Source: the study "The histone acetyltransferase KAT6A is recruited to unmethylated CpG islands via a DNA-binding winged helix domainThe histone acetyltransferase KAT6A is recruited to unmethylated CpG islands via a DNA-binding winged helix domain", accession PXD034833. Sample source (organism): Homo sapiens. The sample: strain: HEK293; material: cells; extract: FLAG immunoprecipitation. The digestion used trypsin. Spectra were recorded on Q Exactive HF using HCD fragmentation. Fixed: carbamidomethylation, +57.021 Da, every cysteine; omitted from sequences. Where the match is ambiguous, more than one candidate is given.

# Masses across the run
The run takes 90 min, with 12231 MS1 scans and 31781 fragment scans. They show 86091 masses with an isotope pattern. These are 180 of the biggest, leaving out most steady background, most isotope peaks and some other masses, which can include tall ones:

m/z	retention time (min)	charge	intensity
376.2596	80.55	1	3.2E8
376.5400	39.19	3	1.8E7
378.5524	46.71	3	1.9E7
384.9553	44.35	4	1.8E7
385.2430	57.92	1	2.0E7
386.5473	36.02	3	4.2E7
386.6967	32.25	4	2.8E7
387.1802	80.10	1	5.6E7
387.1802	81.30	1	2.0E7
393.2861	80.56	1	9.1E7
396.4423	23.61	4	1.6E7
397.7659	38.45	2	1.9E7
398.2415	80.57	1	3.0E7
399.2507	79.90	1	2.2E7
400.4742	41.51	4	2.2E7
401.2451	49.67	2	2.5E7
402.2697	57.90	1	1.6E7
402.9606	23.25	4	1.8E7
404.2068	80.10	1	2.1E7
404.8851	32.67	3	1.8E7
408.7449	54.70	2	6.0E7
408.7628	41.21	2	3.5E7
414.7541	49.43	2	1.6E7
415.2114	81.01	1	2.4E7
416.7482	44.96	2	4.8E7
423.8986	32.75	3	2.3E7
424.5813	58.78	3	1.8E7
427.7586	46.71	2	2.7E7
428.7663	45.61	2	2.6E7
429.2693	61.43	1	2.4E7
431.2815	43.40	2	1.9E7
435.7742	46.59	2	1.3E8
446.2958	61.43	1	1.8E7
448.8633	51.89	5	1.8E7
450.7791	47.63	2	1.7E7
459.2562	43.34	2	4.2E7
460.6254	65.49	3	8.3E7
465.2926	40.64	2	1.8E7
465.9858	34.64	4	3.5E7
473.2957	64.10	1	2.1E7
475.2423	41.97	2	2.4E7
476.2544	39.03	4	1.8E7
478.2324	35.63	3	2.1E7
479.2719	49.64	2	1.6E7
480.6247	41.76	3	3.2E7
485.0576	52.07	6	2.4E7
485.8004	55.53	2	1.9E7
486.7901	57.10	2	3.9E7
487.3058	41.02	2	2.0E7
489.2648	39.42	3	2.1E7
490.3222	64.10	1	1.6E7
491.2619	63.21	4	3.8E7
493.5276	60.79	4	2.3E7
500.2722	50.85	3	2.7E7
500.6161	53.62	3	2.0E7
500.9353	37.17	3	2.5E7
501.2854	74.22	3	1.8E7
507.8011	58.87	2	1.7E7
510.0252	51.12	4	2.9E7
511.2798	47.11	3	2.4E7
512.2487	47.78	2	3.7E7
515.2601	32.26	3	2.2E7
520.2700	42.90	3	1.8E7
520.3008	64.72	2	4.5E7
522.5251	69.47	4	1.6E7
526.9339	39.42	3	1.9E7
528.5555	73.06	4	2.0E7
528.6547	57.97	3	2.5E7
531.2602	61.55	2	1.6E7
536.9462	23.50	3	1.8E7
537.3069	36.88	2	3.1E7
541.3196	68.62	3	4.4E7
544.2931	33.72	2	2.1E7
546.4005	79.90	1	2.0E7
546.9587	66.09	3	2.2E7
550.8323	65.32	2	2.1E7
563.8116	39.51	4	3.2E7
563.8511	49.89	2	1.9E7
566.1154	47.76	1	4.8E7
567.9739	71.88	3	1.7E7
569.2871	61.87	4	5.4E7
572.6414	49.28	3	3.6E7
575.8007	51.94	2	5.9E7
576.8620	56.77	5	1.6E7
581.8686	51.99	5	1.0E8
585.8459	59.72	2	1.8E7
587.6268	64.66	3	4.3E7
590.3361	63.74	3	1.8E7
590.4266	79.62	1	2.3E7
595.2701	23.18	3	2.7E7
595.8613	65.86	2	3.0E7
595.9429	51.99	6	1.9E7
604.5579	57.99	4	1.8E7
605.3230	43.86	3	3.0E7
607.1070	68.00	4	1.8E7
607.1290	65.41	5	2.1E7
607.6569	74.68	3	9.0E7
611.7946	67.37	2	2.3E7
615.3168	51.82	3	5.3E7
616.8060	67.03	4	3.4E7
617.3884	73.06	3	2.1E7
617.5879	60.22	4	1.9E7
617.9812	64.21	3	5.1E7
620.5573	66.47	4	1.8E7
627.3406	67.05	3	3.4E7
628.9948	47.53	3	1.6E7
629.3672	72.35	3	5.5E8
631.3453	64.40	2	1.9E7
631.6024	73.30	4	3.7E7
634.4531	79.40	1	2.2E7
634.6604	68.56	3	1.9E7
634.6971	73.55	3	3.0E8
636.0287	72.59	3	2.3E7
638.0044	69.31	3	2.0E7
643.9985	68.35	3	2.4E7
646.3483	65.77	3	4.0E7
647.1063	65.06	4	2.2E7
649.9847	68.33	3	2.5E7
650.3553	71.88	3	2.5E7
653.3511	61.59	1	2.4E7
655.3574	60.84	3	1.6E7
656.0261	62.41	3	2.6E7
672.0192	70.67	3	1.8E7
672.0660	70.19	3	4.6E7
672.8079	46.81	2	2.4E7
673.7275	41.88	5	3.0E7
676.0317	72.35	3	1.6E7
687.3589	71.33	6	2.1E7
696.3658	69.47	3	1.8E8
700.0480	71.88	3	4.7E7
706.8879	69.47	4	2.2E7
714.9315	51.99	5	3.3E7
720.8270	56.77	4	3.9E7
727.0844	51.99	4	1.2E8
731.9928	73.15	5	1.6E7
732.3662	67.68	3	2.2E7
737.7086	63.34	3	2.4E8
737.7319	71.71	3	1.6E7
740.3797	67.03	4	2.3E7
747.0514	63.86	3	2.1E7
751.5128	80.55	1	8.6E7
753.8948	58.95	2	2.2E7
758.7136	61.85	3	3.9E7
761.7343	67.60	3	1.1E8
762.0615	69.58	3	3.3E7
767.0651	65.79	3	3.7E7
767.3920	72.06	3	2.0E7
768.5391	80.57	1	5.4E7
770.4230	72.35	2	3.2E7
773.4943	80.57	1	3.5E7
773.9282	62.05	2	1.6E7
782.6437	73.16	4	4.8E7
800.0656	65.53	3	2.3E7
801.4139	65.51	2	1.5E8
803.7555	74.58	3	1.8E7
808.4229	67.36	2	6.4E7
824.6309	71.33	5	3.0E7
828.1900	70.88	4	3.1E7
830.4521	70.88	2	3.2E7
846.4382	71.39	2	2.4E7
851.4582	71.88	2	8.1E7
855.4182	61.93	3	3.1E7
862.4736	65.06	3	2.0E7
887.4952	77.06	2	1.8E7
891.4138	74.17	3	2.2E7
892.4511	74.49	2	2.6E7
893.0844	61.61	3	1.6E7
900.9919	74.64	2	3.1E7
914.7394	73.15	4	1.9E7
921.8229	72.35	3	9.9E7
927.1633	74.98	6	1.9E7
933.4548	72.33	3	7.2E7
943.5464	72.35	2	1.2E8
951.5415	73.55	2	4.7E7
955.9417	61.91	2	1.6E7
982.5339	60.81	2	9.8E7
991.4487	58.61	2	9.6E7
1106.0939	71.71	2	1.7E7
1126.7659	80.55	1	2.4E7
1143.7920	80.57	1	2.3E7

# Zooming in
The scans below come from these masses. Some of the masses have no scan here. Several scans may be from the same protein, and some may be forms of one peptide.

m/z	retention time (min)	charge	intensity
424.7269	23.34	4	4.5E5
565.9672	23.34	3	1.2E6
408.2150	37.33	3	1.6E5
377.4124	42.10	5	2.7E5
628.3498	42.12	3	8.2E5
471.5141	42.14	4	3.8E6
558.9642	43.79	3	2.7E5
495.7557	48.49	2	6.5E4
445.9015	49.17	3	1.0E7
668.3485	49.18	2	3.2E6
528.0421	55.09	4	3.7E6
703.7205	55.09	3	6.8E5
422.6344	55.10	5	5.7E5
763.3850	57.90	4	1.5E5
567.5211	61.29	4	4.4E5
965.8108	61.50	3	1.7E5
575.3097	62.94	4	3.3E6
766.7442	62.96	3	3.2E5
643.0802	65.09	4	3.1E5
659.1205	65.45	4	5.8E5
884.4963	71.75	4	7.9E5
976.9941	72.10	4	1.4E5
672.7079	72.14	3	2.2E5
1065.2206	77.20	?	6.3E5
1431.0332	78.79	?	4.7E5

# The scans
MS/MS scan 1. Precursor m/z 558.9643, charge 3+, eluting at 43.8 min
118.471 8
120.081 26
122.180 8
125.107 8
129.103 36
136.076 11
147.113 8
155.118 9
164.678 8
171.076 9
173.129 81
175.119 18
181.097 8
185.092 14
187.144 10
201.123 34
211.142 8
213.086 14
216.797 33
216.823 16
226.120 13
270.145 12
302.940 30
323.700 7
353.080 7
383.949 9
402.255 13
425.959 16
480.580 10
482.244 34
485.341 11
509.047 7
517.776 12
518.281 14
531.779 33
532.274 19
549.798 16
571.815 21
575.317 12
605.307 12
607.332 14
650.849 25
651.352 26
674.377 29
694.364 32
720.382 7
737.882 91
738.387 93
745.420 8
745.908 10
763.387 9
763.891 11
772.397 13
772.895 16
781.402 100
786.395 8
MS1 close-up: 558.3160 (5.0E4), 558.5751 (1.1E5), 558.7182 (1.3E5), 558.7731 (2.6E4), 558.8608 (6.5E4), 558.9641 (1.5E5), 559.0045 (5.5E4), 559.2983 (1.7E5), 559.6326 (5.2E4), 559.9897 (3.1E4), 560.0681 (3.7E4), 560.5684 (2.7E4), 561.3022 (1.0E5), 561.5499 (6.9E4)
Top candidate: LSSSSATLLNSPDRAR
Chance of being right: 99%
Protein: Ensconsin (MAP7, Q14244)
Ion assignments:
118.471 8 ?
120.081 26 ?
122.180 8 ?
125.107 8 ?
129.103 36 ?
136.076 11 ?
147.113 8 ?
155.118 9 ?
164.678 8 ?
171.076 9 ?
173.129 81 a2
175.119 18 y1
181.097 8 ?
185.092 14 int(SP)
187.144 10 ?
201.123 34 b2
211.142 8 ?
213.086 14 int(PD)
216.797 33 ?
216.823 16 ?
226.120 13 ?
270.145 12 b3-H2O
302.940 30 ?
323.700 7 ?
353.080 7 ?
383.949 9 ?
402.255 13 y3
425.959 16 ?
480.580 10 ?
482.244 34 ?
485.341 11 ?
509.047 7 ?
517.776 12 ?
518.281 14 ?
531.779 33 ?
532.274 19 ?
549.798 16 ?
571.815 21 y10++
575.317 12 ?
605.307 12 ?
607.332 14 y11++
650.849 25 y12++
651.352 26 y12++ isotope
674.377 29 ?
694.364 32 y13++
720.382 7 ?
737.882 91 y14++
738.387 93 y14++ isotope
745.420 8 ?
745.908 10 ?
763.387 9 ?
763.891 11 ?
772.397 13 y15-H2O++
772.895 16 y15-NH3++
781.402 100 y15++
786.395 8 ?

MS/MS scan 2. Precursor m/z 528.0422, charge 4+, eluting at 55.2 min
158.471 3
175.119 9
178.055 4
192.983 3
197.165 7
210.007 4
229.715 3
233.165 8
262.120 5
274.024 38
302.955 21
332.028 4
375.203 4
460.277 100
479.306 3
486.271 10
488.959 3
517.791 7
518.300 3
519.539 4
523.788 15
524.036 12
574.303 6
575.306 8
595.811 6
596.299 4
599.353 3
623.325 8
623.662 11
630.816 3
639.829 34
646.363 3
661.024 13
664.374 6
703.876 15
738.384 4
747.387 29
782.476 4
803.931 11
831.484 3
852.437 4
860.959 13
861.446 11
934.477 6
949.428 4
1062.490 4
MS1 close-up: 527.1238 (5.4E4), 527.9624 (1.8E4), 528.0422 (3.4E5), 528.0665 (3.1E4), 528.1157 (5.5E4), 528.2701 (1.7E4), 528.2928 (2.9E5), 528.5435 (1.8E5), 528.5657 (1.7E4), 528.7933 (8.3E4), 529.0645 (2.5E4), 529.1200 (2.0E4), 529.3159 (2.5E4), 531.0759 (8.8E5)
Top candidate: KLFNLSKEDDVRQYVVR
Chance of being right: 99%
Protein: Small ribosomal subunit protein eS6 (RPS6, P62753)
Ion assignments:
158.471 3 ?
175.119 9 y1
178.055 4 ?
192.983 3 ?
197.165 7 ?
210.007 4 ?
229.715 3 ?
233.165 8 ?
262.120 5 int(FN)
274.024 38 ?
302.955 21 ?
332.028 4 ?
375.203 4 int(LFN)
460.277 100 y7++
479.306 3 ?
486.271 10 b4-NH3
488.959 3 ?
517.791 7 y8++
518.300 3 ?
519.539 4 ?
523.788 15 p-NH3++++
524.036 12 p-NH3++++ isotope
574.303 6 y14+++
575.306 8 y9++
595.811 6 b10++
596.299 4 ?
599.353 3 b5-NH3
623.325 8 y15+++
623.662 11 y15+++ isotope
630.816 3 y10-H2O++
639.829 34 y10++
646.363 3 ?
661.024 13 y16+++
664.374 6 y5
703.876 15 y11++
738.384 4 y12-H2O++
747.387 29 y12++
782.476 4 ?
803.931 11 y13++
831.484 3 ?
852.437 4 y14-NH3++
860.959 13 y14++
861.446 11 ?
934.477 6 y15++
949.428 4 ?
1062.490 4 ?

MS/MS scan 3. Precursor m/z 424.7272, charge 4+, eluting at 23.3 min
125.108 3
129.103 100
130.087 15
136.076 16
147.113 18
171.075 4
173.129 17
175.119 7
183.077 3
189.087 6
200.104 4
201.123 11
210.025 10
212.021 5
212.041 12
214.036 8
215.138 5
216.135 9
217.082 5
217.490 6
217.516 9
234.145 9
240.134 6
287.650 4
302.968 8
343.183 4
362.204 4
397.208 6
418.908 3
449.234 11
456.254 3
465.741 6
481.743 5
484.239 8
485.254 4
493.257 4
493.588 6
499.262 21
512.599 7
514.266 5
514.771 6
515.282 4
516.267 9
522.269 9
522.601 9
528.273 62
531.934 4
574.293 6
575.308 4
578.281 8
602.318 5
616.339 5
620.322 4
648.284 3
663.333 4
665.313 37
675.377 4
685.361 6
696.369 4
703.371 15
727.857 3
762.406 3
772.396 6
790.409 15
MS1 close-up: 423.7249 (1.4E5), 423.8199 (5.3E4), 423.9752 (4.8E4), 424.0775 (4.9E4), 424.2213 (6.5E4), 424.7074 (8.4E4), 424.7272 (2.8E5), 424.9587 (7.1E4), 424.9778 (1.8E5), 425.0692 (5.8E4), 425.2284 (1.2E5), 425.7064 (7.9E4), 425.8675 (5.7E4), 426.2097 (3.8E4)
Top candidate: LSSLRASTSKSESSQK
Chance of being right: 98%
Protein: Small ribosomal subunit protein eS6 (RPS6, P62753)
Ion assignments:
125.108 3 ?
129.103 100 y1-H2O
130.087 15 y1-NH3
136.076 16 ?
147.113 18 y1
171.075 4 ?
173.129 17 a2
175.119 7 ?
183.077 3 ?
189.087 6 ?
200.104 4 ?
201.123 11 b2
210.025 10 ?
212.021 5 ?
212.041 12 ?
214.036 8 ?
215.138 5 ?
216.135 9 ?
217.082 5 ?
217.490 6 ?
217.516 9 ?
234.145 9 ?
240.134 6 ?
287.650 4 ?
302.968 8 ?
343.183 4 ?
362.204 4 y3
397.208 6 y7++
418.908 3 ?
449.234 11 y4
456.254 3 ?
465.741 6 ?
481.743 5 ?
484.239 8 ?
485.254 4 ?
493.257 4 ?
493.588 6 ?
499.262 21 y14+++
512.599 7 ?
514.266 5 ?
514.771 6 ?
515.282 4 ?
516.267 9 ?
522.269 9 ?
522.601 9 ?
528.273 62 y15+++
531.934 4 ?
574.293 6 ?
575.308 4 ?
578.281 8 y5
602.318 5 ?
616.339 5 ?
620.322 4 ?
648.284 3 y6-NH3
663.333 4 ?
665.313 37 y6
675.377 4 ?
685.361 6 ?
696.369 4 y13-NH3++
703.371 15 ?
727.857 3 ?
762.406 3 ?
772.396 6 ?
790.409 15 ?

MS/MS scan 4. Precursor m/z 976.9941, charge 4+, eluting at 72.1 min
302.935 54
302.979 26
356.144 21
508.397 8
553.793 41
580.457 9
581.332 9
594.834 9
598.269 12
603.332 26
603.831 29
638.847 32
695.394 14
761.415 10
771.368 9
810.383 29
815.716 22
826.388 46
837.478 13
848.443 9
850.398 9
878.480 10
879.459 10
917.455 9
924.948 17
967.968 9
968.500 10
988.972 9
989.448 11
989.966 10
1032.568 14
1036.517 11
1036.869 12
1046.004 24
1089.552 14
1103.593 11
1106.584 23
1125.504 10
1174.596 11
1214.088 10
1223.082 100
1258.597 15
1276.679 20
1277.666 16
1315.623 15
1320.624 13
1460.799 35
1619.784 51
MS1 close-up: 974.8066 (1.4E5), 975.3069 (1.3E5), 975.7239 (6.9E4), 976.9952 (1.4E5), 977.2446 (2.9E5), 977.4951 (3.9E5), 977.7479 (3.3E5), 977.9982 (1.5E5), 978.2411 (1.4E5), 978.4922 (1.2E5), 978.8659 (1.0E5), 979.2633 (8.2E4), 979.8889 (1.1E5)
Top candidate: KGPAPELQGVEVALAPEELELDPMAMTQKYEEHVR
Chance of being right: 90%
Protein: Splicing factor 3B subunit 2 (SF3B2, Q13435)
Ion assignments:
302.935 54 ?
302.979 26 ?
356.144 21 int(PEE)
508.397 8 ?
553.793 41 b11++
580.457 9 ?
581.332 9 ?
594.834 9 ?
598.269 12 int(PEELE)
603.332 26 b12++
603.831 29 b12++ isotope
638.847 32 b13++
695.394 14 b14++
761.415 10 ?
771.368 9 ?
810.383 29 y13++
815.716 22 y20+++
826.388 46 ?
837.478 13 ?
848.443 9 ?
850.398 9 ?
878.480 10 b9
879.459 10 ?
917.455 9 ?
924.948 17 ?
967.968 9 ?
968.500 10 ?
988.972 9 y16++
989.448 11 ?
989.966 10 ?
1032.568 14 ?
1036.517 11 y17-H2O++
1036.869 12 ?
1046.004 24 ?
1089.552 14 b11-NH3
1103.593 11 ?
1106.584 23 b11
1125.504 10 ?
1174.596 11 ?
1214.088 10 y20-H2O++
1223.082 100 y20++
1258.597 15 y21++
1276.679 20 b13
1277.666 16 ?
1315.623 15 ?
1320.624 13 y10
1460.799 35 b15
1619.784 51 y13

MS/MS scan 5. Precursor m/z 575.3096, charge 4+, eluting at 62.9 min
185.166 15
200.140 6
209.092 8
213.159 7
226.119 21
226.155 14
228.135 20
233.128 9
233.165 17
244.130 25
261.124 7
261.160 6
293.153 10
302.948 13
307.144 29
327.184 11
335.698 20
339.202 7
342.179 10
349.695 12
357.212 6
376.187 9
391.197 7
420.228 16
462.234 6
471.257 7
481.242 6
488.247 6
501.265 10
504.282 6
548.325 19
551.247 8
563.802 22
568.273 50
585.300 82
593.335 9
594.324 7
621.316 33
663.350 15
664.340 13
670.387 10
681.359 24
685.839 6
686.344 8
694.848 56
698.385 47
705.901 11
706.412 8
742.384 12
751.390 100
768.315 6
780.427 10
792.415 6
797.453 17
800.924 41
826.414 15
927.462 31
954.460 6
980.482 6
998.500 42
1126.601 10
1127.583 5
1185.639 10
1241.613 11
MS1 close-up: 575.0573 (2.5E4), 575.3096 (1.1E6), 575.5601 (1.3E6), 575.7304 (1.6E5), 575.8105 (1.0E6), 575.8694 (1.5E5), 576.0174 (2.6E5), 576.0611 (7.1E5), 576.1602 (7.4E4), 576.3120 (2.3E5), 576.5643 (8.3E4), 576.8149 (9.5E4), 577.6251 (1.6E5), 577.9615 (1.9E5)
Top candidate: DKLNNLVLFDKATYDKLCK
Chance of being right: 99%
Protein: Small ribosomal subunit protein eS25 (RPS25, P62851)
Ion assignments:
185.166 15 int(LV-CO)
200.140 6 int(KA)
209.092 8 ?
213.159 7 int(LV)
226.119 21 b2-H2O
226.155 14 ?
228.135 20 int(LN)
233.128 9 ?
233.165 17 int(LF-CO)
244.130 25 b2
261.124 7 ?
261.160 6 int(LF)
293.153 10 b5++
302.948 13 ?
307.144 29 y2
327.184 11 ?
335.698 20 ?
339.202 7 b3-H2O
342.179 10 int(LNN)
349.695 12 b6++
357.212 6 b3
376.187 9 int(LFD)
391.197 7 int(FDK)
420.228 16 y3
462.234 6 int(FDKA)
471.257 7 b4
481.242 6 ?
488.247 6 ?
501.265 10 y12+++
504.282 6 int(LFDK)
548.325 19 y4
551.247 8 ?
563.802 22 y9++
568.273 50 b5-NH3
585.300 82 b5
593.335 9 ?
594.324 7 ?
621.316 33 y10++
663.350 15 y5
664.340 13 ?
670.387 10 a6
681.359 24 b6-NH3
685.839 6 y11-H2O++
686.344 8 y11-H2O++ isotope
694.848 56 y11++
698.385 47 b6
705.901 11 ?
706.412 8 ?
742.384 12 y12-H2O++
751.390 100 y12++
768.315 6 ?
780.427 10 b7-NH3
792.415 6 y13-NH3++
797.453 17 b7
800.924 41 y13++
826.414 15 y6
927.462 31 y7
954.460 6 ?
980.482 6 y8-H2O
998.500 42 y8
1126.601 10 y9
1127.583 5 ?
1185.639 10 ?
1241.613 11 y10

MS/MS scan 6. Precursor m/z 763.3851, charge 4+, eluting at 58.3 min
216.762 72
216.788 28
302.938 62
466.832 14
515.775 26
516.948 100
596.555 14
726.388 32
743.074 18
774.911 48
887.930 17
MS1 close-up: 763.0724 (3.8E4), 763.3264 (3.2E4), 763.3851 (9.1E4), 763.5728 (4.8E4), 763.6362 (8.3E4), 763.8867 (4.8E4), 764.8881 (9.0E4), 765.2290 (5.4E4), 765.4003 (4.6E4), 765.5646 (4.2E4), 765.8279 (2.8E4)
Top candidate: MKETIQGTGSWGPEPPGPGIPPAYSSPRR
Chance of being right: 60%
Protein: Sentrin-specific protease 3 (SENP3, Q9H4L4), if the peptide is right
Ion assignments:
216.762 72 ?
216.788 28 ?
302.938 62 ?
466.832 14 ?
515.775 26 y9++
516.948 100 y15+++
596.555 14 ?
726.388 32 y14++
743.074 18 ?
774.911 48 y15++
887.930 17 ?

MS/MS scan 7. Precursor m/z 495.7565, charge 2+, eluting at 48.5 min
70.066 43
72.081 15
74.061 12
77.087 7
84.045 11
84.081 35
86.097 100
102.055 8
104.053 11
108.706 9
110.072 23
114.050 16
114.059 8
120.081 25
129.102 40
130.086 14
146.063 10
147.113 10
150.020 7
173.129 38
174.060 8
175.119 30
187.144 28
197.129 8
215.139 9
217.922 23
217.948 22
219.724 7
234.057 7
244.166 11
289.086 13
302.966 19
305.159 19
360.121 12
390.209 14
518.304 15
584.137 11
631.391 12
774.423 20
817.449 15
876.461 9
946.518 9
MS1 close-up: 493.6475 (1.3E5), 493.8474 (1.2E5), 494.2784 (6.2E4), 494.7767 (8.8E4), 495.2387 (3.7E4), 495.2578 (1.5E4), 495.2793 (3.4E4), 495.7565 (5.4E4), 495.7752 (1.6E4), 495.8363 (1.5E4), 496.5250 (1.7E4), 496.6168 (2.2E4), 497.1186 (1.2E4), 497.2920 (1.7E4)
Top candidate: [Acetyl]-MDALKSAGR
Chance of being right: 99%
Protein: Low density lipoprotein receptor adapter protein 1 (LDLRAP1, Q5SW96)
Ion assignments:
70.066 43 ?
72.081 15 ?
74.061 12 ?
77.087 7 ?
84.045 11 ?
84.081 35 immonium K-NH3
86.097 100 immonium L/I
102.055 8 ?
104.053 11 immonium M
108.706 9 ?
110.072 23 ?
114.050 16 ?
114.059 8 ?
120.081 25 ?
129.102 40 ?
130.086 14 ?
146.063 10 a1
147.113 10 ?
150.020 7 ?
173.129 38 ?
174.060 8 b1
175.119 30 y1
187.144 28 ?
197.129 8 ?
215.139 9 ?
217.922 23 ?
217.948 22 ?
219.724 7 ?
234.057 7 ?
244.166 11 ?
289.086 13 b2
302.966 19 ?
305.159 19 ?
360.121 12 b3
390.209 14 y4
518.304 15 y5
584.137 11 ?
631.391 12 y6
774.423 20 ?
817.449 15 y8
876.461 9 ?
946.518 9 ?

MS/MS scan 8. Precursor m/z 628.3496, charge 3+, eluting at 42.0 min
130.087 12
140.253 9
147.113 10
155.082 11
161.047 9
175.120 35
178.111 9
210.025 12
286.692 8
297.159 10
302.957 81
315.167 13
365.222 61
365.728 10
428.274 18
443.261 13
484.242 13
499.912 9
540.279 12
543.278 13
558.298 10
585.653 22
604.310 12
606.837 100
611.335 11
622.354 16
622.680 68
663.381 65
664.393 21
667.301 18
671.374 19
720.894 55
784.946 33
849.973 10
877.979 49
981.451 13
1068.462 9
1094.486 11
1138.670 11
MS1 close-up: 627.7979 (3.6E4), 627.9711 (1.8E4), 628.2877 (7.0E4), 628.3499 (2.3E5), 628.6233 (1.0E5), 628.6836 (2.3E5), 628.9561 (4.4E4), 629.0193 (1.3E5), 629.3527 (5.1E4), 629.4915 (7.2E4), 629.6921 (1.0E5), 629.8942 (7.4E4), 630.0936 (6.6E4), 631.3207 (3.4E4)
Top candidate: KGEKDIPGLTDTTVPRR
Chance of being right: 99%
Protein: Small ribosomal subunit protein eS6 (RPS6, P62753)
Ion assignments:
130.087 12 ?
140.253 9 ?
147.113 10 ?
155.082 11 int(PG)
161.047 9 ?
175.120 35 y1
178.111 9 ?
210.025 12 ?
286.692 8 ?
297.159 10 b3-H2O
302.957 81 ?
315.167 13 b3
365.222 61 y6++
365.728 10 ?
428.274 18 y3
443.261 13 b4
484.242 13 int(PGLTD)
499.912 9 ?
540.279 12 b5-H2O
543.278 13 ?
558.298 10 b5
585.653 22 y16+++
604.310 12 ?
606.837 100 y11++
611.335 11 ?
622.354 16 p-H2O+++
622.680 68 p-NH3+++
663.381 65 y12++
664.393 21 ?
667.301 18 ?
671.374 19 b6
720.894 55 y13++
784.946 33 y14++
849.973 10 ?
877.979 49 y16++
981.451 13 ?
1068.462 9 ?
1094.486 11 ?
1138.670 11 ?

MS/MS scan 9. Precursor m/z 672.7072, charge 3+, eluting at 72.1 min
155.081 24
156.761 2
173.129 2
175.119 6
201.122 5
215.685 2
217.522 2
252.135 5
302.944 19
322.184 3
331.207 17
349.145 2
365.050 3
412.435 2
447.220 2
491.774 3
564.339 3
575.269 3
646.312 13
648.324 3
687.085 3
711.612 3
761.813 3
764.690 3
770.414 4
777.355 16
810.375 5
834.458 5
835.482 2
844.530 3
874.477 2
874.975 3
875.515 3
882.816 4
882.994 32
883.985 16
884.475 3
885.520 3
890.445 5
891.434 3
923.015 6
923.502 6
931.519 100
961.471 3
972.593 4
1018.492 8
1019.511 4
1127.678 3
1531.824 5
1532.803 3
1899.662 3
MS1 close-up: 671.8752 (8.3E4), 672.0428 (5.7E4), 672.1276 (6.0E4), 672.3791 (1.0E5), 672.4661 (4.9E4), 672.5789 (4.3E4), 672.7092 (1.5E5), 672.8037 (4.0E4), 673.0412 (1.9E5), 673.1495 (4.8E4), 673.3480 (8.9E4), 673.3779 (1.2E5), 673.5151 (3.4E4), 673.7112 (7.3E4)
Top candidate: GPPPPRLGLLGALMAEDGVR
Chance of being right: 99%
Protein: Sentrin-specific protease 3 (SENP3, Q9H4L4)
Ion assignments:
155.081 24 b2
156.761 2 ?
173.129 2 ?
175.119 6 y1
201.122 5 ?
215.685 2 ?
217.522 2 ?
252.135 5 b3
302.944 19 ?
322.184 3 ?
331.207 17 y3
349.145 2 ?
365.050 3 ?
412.435 2 ?
447.220 2 ?
491.774 3 ?
564.339 3 ?
575.269 3 y5
646.312 13 y6
648.324 3 ?
687.085 3 ?
711.612 3 ?
761.813 3 ?
764.690 3 ?
770.414 4 ?
777.355 16 y7
810.375 5 ?
834.458 5 y16++
835.482 2 ?
844.530 3 ?
874.477 2 y17-NH3++
874.975 3 y17-NH3++ isotope
875.515 3 ?
882.816 4 ?
882.994 32 y17++
883.985 16 ?
884.475 3 ?
885.520 3 b9
890.445 5 y8
891.434 3 ?
923.015 6 y18-NH3++
923.502 6 ?
931.519 100 y18++
961.471 3 y9
972.593 4 ?
1018.492 8 y10
1019.511 4 ?
1127.678 3 ?
1531.824 5 ?
1532.803 3 ?
1899.662 3 ?

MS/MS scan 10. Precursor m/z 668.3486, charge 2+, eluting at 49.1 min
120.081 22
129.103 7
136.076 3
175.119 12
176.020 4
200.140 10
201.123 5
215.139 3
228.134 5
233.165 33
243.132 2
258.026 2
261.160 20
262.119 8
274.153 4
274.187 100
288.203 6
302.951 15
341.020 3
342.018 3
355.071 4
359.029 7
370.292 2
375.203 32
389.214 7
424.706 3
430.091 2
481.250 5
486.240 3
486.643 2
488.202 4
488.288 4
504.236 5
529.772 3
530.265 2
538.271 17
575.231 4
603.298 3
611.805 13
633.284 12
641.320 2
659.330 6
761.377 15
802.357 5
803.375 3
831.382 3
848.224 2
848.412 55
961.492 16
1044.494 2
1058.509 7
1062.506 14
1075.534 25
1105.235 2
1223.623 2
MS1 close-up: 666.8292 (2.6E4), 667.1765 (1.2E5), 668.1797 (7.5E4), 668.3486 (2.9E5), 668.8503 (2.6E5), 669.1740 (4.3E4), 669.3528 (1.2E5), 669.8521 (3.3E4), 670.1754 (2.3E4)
Top candidate: LFNLSKEDDVR
Chance of being right: 99%
Protein: Small ribosomal subunit protein eS6 (RPS6, P62753)
Ion assignments:
120.081 22 immonium F
129.103 7 ?
136.076 3 ?
175.119 12 y1
176.020 4 ?
200.140 10 int(NL-CO)
201.123 5 int(LS)
215.139 3 ?
228.134 5 int(NL)
233.165 33 a2
243.132 2 ?
258.026 2 ?
261.160 20 b2
262.119 8 int(FN)
274.153 4 ?
274.187 100 y2
288.203 6 ?
302.951 15 ?
341.020 3 ?
342.018 3 ?
355.071 4 ?
359.029 7 ?
370.292 2 ?
375.203 32 b3
389.214 7 y3
424.706 3 y7++
430.091 2 ?
481.250 5 y8++
486.240 3 ?
486.643 2 ?
488.202 4 int(KEDD)
488.288 4 b4
504.236 5 y4
529.772 3 ?
530.265 2 ?
538.271 17 y9++
575.231 4 ?
603.298 3 y10-NH3++
611.805 13 y10++
633.284 12 y5
641.320 2 ?
659.330 6 ?
761.377 15 y6
802.357 5 ?
803.375 3 ?
831.382 3 y7-NH3
848.224 2 ?
848.412 55 y7
961.492 16 y8
1044.494 2 b9-H2O
1058.509 7 y9-NH3
1062.506 14 b9
1075.534 25 y9
1105.235 2 ?
1223.623 2 ?

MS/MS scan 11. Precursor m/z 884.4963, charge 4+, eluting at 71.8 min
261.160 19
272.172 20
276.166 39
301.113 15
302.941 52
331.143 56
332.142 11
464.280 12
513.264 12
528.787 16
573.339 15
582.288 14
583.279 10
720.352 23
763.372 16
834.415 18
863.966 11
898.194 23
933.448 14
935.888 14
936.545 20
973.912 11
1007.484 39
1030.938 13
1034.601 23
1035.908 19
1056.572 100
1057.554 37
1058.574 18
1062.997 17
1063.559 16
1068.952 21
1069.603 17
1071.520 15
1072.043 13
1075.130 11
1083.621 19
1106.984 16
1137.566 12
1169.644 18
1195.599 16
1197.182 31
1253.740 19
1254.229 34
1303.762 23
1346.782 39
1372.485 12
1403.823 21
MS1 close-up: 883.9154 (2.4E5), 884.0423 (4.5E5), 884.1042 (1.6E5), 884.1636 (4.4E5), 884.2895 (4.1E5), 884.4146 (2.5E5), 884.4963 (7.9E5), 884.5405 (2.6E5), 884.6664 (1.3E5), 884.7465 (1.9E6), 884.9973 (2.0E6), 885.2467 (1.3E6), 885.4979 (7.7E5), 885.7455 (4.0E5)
Top candidate: GCIVDANLSVLNLVIVKKGEKDIPGLTDTTVPR
Chance of being right: 90%
Protein: Small ribosomal subunit protein eS6 (RPS6, P62753)
Ion assignments:
261.160 19 ?
272.172 20 y2
276.166 39 ?
301.113 15 int(DAN)
302.941 52 ?
331.143 56 b3
332.142 11 ?
464.280 12 ?
513.264 12 ?
528.787 16 y10++
573.339 15 y5
582.288 14 ?
583.279 10 ?
720.352 23 ?
763.372 16 ?
834.415 18 ?
863.966 11 y16++
898.194 23 y25+++
933.448 14 ?
935.888 14 y26+++
936.545 20 ?
973.912 11 y27+++
1007.484 39 ?
1030.938 13 ?
1034.601 23 ?
1035.908 19 y29+++
1056.572 100 y10
1057.554 37 ?
1058.574 18 ?
1062.997 17 ?
1063.559 16 ?
1068.952 21 y30+++
1069.603 17 ?
1071.520 15 ?
1072.043 13 ?
1075.130 11 y20-NH3++
1083.621 19 y20++
1106.984 16 ?
1137.566 12 ?
1169.644 18 y11
1195.599 16 ?
1197.182 31 y22++
1253.740 19 y23++
1254.229 34 ?
1303.762 23 ?
1346.782 39 y25++
1372.485 12 ?
1403.823 21 ?

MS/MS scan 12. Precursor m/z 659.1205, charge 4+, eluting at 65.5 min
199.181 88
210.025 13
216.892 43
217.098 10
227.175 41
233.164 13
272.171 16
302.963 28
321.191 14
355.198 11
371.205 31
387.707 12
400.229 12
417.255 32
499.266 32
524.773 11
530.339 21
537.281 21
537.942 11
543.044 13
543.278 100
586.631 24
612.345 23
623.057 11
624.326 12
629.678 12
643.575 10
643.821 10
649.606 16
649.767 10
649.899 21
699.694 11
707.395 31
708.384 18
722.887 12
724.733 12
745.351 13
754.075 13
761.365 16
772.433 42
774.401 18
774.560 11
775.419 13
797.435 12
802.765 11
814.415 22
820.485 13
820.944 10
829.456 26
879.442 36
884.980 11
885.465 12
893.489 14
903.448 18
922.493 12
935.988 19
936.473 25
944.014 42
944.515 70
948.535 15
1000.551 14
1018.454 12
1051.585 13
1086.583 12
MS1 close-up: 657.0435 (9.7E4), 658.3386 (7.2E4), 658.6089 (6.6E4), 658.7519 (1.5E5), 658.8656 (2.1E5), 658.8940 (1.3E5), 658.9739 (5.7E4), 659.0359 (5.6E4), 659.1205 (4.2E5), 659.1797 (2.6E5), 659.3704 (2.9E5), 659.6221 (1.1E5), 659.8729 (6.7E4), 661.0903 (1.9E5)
Top candidate: LLFSATLTQNPEKLQQLGLHQPR picked at isotope +1
Chance of being right: 99%
Protein: ATP-dependent RNA helicase DDX51 (DDX51, Q8N8A6)
Ion assignments:
199.181 88 a2
210.025 13 ?
216.892 43 ?
217.098 10 ?
227.175 41 b2
233.164 13 ?
272.171 16 y2
302.963 28 ?
321.191 14 ?
355.198 11 int(PEK)
371.205 31 ?
387.707 12 ?
400.229 12 y3
417.255 32 ?
499.266 32 ?
524.773 11 ?
530.339 21 ?
537.281 21 y4
537.942 11 ?
543.044 13 ?
543.278 100 ?
586.631 24 ?
612.345 23 ?
623.057 11 ?
624.326 12 ?
629.678 12 y16+++
643.575 10 ?
643.821 10 ?
649.606 16 ?
649.767 10 ?
649.899 21 ?
699.694 11 ?
707.395 31 y6
708.384 18 ?
722.887 12 ?
724.733 12 y19+++
745.351 13 ?
754.075 13 ?
761.365 16 ?
772.433 42 y13++
774.401 18 ?
774.560 11 ?
775.419 13 ?
797.435 12 ?
802.765 11 y21+++
814.415 22 ?
820.485 13 y7
820.944 10 y14-NH3++
829.456 26 y14++
879.442 36 ?
884.980 11 y15-NH3++
885.465 12 ?
893.489 14 y15++
903.448 18 ?
922.493 12 ?
935.988 19 ?
936.473 25 ?
944.014 42 y16++
944.515 70 y16++ isotope
948.535 15 y8
1000.551 14 y17++
1018.454 12 ?
1051.585 13 ?
1086.583 12 y19++

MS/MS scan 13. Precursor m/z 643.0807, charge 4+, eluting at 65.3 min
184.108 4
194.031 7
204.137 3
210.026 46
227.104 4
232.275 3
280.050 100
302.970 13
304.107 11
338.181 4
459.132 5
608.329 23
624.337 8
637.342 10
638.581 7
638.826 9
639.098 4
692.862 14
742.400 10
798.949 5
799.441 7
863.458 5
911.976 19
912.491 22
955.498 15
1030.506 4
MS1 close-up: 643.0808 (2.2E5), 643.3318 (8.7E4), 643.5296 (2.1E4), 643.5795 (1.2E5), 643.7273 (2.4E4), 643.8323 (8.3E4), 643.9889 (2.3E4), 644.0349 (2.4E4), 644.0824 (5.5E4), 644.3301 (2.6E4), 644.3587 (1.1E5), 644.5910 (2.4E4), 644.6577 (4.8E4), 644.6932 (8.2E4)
Top candidate: QMETGLSPEIVHFNLYPQPGRR
Chance of being right: 90%
Protein: Endoplasmic reticulum mannosyl-oligosaccharide 1,2-alpha-mannosidase (MAN1B1, Q9UKM7)
Ion assignments:
184.108 4 ?
194.031 7 ?
204.137 3 ?
210.026 46 ?
227.104 4 ?
232.275 3 ?
280.050 100 ?
302.970 13 ?
304.107 11 ?
338.181 4 ?
459.132 5 ?
608.329 23 y15+++
624.337 8 y10++
637.342 10 y16+++
638.581 7 p-H2O++++
638.826 9 p-NH3++++
639.098 4 ?
692.862 14 y11++
742.400 10 y12++
798.949 5 y13++
799.441 7 ?
863.458 5 y14++
911.976 19 y15++
912.491 22 ?
955.498 15 y16++
1030.506 4 ?

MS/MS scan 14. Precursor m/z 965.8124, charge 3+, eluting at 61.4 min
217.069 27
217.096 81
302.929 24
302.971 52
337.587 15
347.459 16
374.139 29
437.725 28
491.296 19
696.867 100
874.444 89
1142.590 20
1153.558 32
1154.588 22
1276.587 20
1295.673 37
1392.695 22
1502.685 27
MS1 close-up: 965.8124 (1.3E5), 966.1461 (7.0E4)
Top candidate: MKETIQGTGSWGPEPPGPGIPPAYSSPR picked at isotope +1
Chance of being right: 60%
Protein: Sentrin-specific protease 3 (SENP3, Q9H4L4), if the peptide is right
Ion assignments:
217.069 27 ?
217.096 81 ?
302.929 24 ?
302.971 52 ?
337.587 15 ?
347.459 16 ?
374.139 29 ?
437.725 28 y8++
491.296 19 ?
696.867 100 y14++
874.444 89 y8
1142.590 20 ?
1153.558 32 ?
1154.588 22 ?
1276.587 20 b12
1295.673 37 y13
1392.695 22 ?
1502.685 27 b14

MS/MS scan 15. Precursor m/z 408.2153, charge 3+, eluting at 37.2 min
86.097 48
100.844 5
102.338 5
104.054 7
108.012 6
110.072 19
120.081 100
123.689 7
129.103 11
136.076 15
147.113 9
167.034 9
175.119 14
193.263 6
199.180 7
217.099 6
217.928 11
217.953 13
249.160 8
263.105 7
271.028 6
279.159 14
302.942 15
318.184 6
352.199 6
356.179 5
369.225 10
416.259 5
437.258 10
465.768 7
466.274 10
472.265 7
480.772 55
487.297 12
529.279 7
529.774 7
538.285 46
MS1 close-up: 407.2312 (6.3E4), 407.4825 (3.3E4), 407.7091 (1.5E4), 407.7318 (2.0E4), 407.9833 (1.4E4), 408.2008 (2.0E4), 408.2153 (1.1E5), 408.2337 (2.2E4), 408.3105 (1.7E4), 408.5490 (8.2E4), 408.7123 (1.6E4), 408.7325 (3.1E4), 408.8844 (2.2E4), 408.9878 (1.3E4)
Top candidate: FDSPRGPPPPR
Chance of being right: 99%
Protein: Sentrin-specific protease 3 (SENP3, Q9H4L4)
Ion assignments:
86.097 48 ?
100.844 5 ?
102.338 5 ?
104.054 7 ?
108.012 6 ?
110.072 19 ?
120.081 100 immonium F
123.689 7 ?
129.103 11 ?
136.076 15 ?
147.113 9 ?
167.034 9 ?
175.119 14 y1
193.263 6 ?
199.180 7 ?
217.099 6 ?
217.928 11 ?
217.953 13 ?
249.160 8 ?
263.105 7 b2
271.028 6 ?
279.159 14 ?
302.942 15 ?
318.184 6 ?
352.199 6 y3-NH3
356.179 5 ?
369.225 10 y3
416.259 5 ?
437.258 10 y8++
465.768 7 ?
466.274 10 y4
472.265 7 y9-NH3++
480.772 55 y9++
487.297 12 ?
529.279 7 y10-H2O++
529.774 7 y10-NH3++
538.285 46 y10++

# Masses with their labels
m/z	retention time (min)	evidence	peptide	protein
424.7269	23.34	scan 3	LSSLRASTSKSESSQK	RPS6
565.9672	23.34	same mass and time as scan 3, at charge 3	LSSLRASTSKSESSQK	RPS6
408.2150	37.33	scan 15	FDSPRGPPPPR	SENP3
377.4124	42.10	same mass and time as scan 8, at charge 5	KGEKDIPGLTDTTVPRR	RPS6
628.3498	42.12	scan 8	KGEKDIPGLTDTTVPRR	RPS6
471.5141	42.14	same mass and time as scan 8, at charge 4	KGEKDIPGLTDTTVPRR	RPS6
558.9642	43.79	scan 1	LSSSSATLLNSPDRAR	MAP7
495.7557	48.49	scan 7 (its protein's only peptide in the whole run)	[Acetyl]-MDALKSAGR	LDLRAP1 (rests on one peptide)
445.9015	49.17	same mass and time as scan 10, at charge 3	LFNLSKEDDVR	RPS6
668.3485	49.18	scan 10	LFNLSKEDDVR	RPS6
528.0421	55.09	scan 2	KLFNLSKEDDVRQYVVR	RPS6
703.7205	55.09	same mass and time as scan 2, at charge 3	KLFNLSKEDDVRQYVVR	RPS6
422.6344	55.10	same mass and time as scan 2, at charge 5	KLFNLSKEDDVRQYVVR	RPS6
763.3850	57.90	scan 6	MKETIQGTGSWGPEPPGPGIPPAYSSPRR (uncertain)	SENP3, if the peptide is right
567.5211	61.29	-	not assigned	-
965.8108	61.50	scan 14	MKETIQGTGSWGPEPPGPGIPPAYSSPR picked at isotope +1 (uncertain)	SENP3, if the peptide is right
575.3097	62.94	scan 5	DKLNNLVLFDKATYDKLCK	RPS25
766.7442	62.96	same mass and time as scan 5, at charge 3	DKLNNLVLFDKATYDKLCK	RPS25
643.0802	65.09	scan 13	QMETGLSPEIVHFNLYPQPGRR	MAN1B1
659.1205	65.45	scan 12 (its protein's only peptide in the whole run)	LLFSATLTQNPEKLQQLGLHQPR picked at isotope +1	DDX51 (rests on one peptide)
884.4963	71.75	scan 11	GCIVDANLSVLNLVIVKKGEKDIPGLTDTTVPR	RPS6
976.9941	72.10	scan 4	KGPAPELQGVEVALAPEELELDPMAMTQKYEEHVR	SF3B2
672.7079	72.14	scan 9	GPPPPRLGLLGALMAEDGVR	SENP3
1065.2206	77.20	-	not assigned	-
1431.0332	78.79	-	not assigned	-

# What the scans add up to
- Scans 2, 3, 8, 10 and 11: 5 peptides of Small ribosomal subunit protein eS6 (RPS6, P62753). These scans cover residues 99-132, 143-159 and 234-249 of its 249 residues.
- Scans 9 and 15: 2 peptides of Sentrin-specific protease 3 (SENP3, Q9H4L4). These scans cover residues 186-210 of its 574 residues. Scans 6 and 14 may belong here too.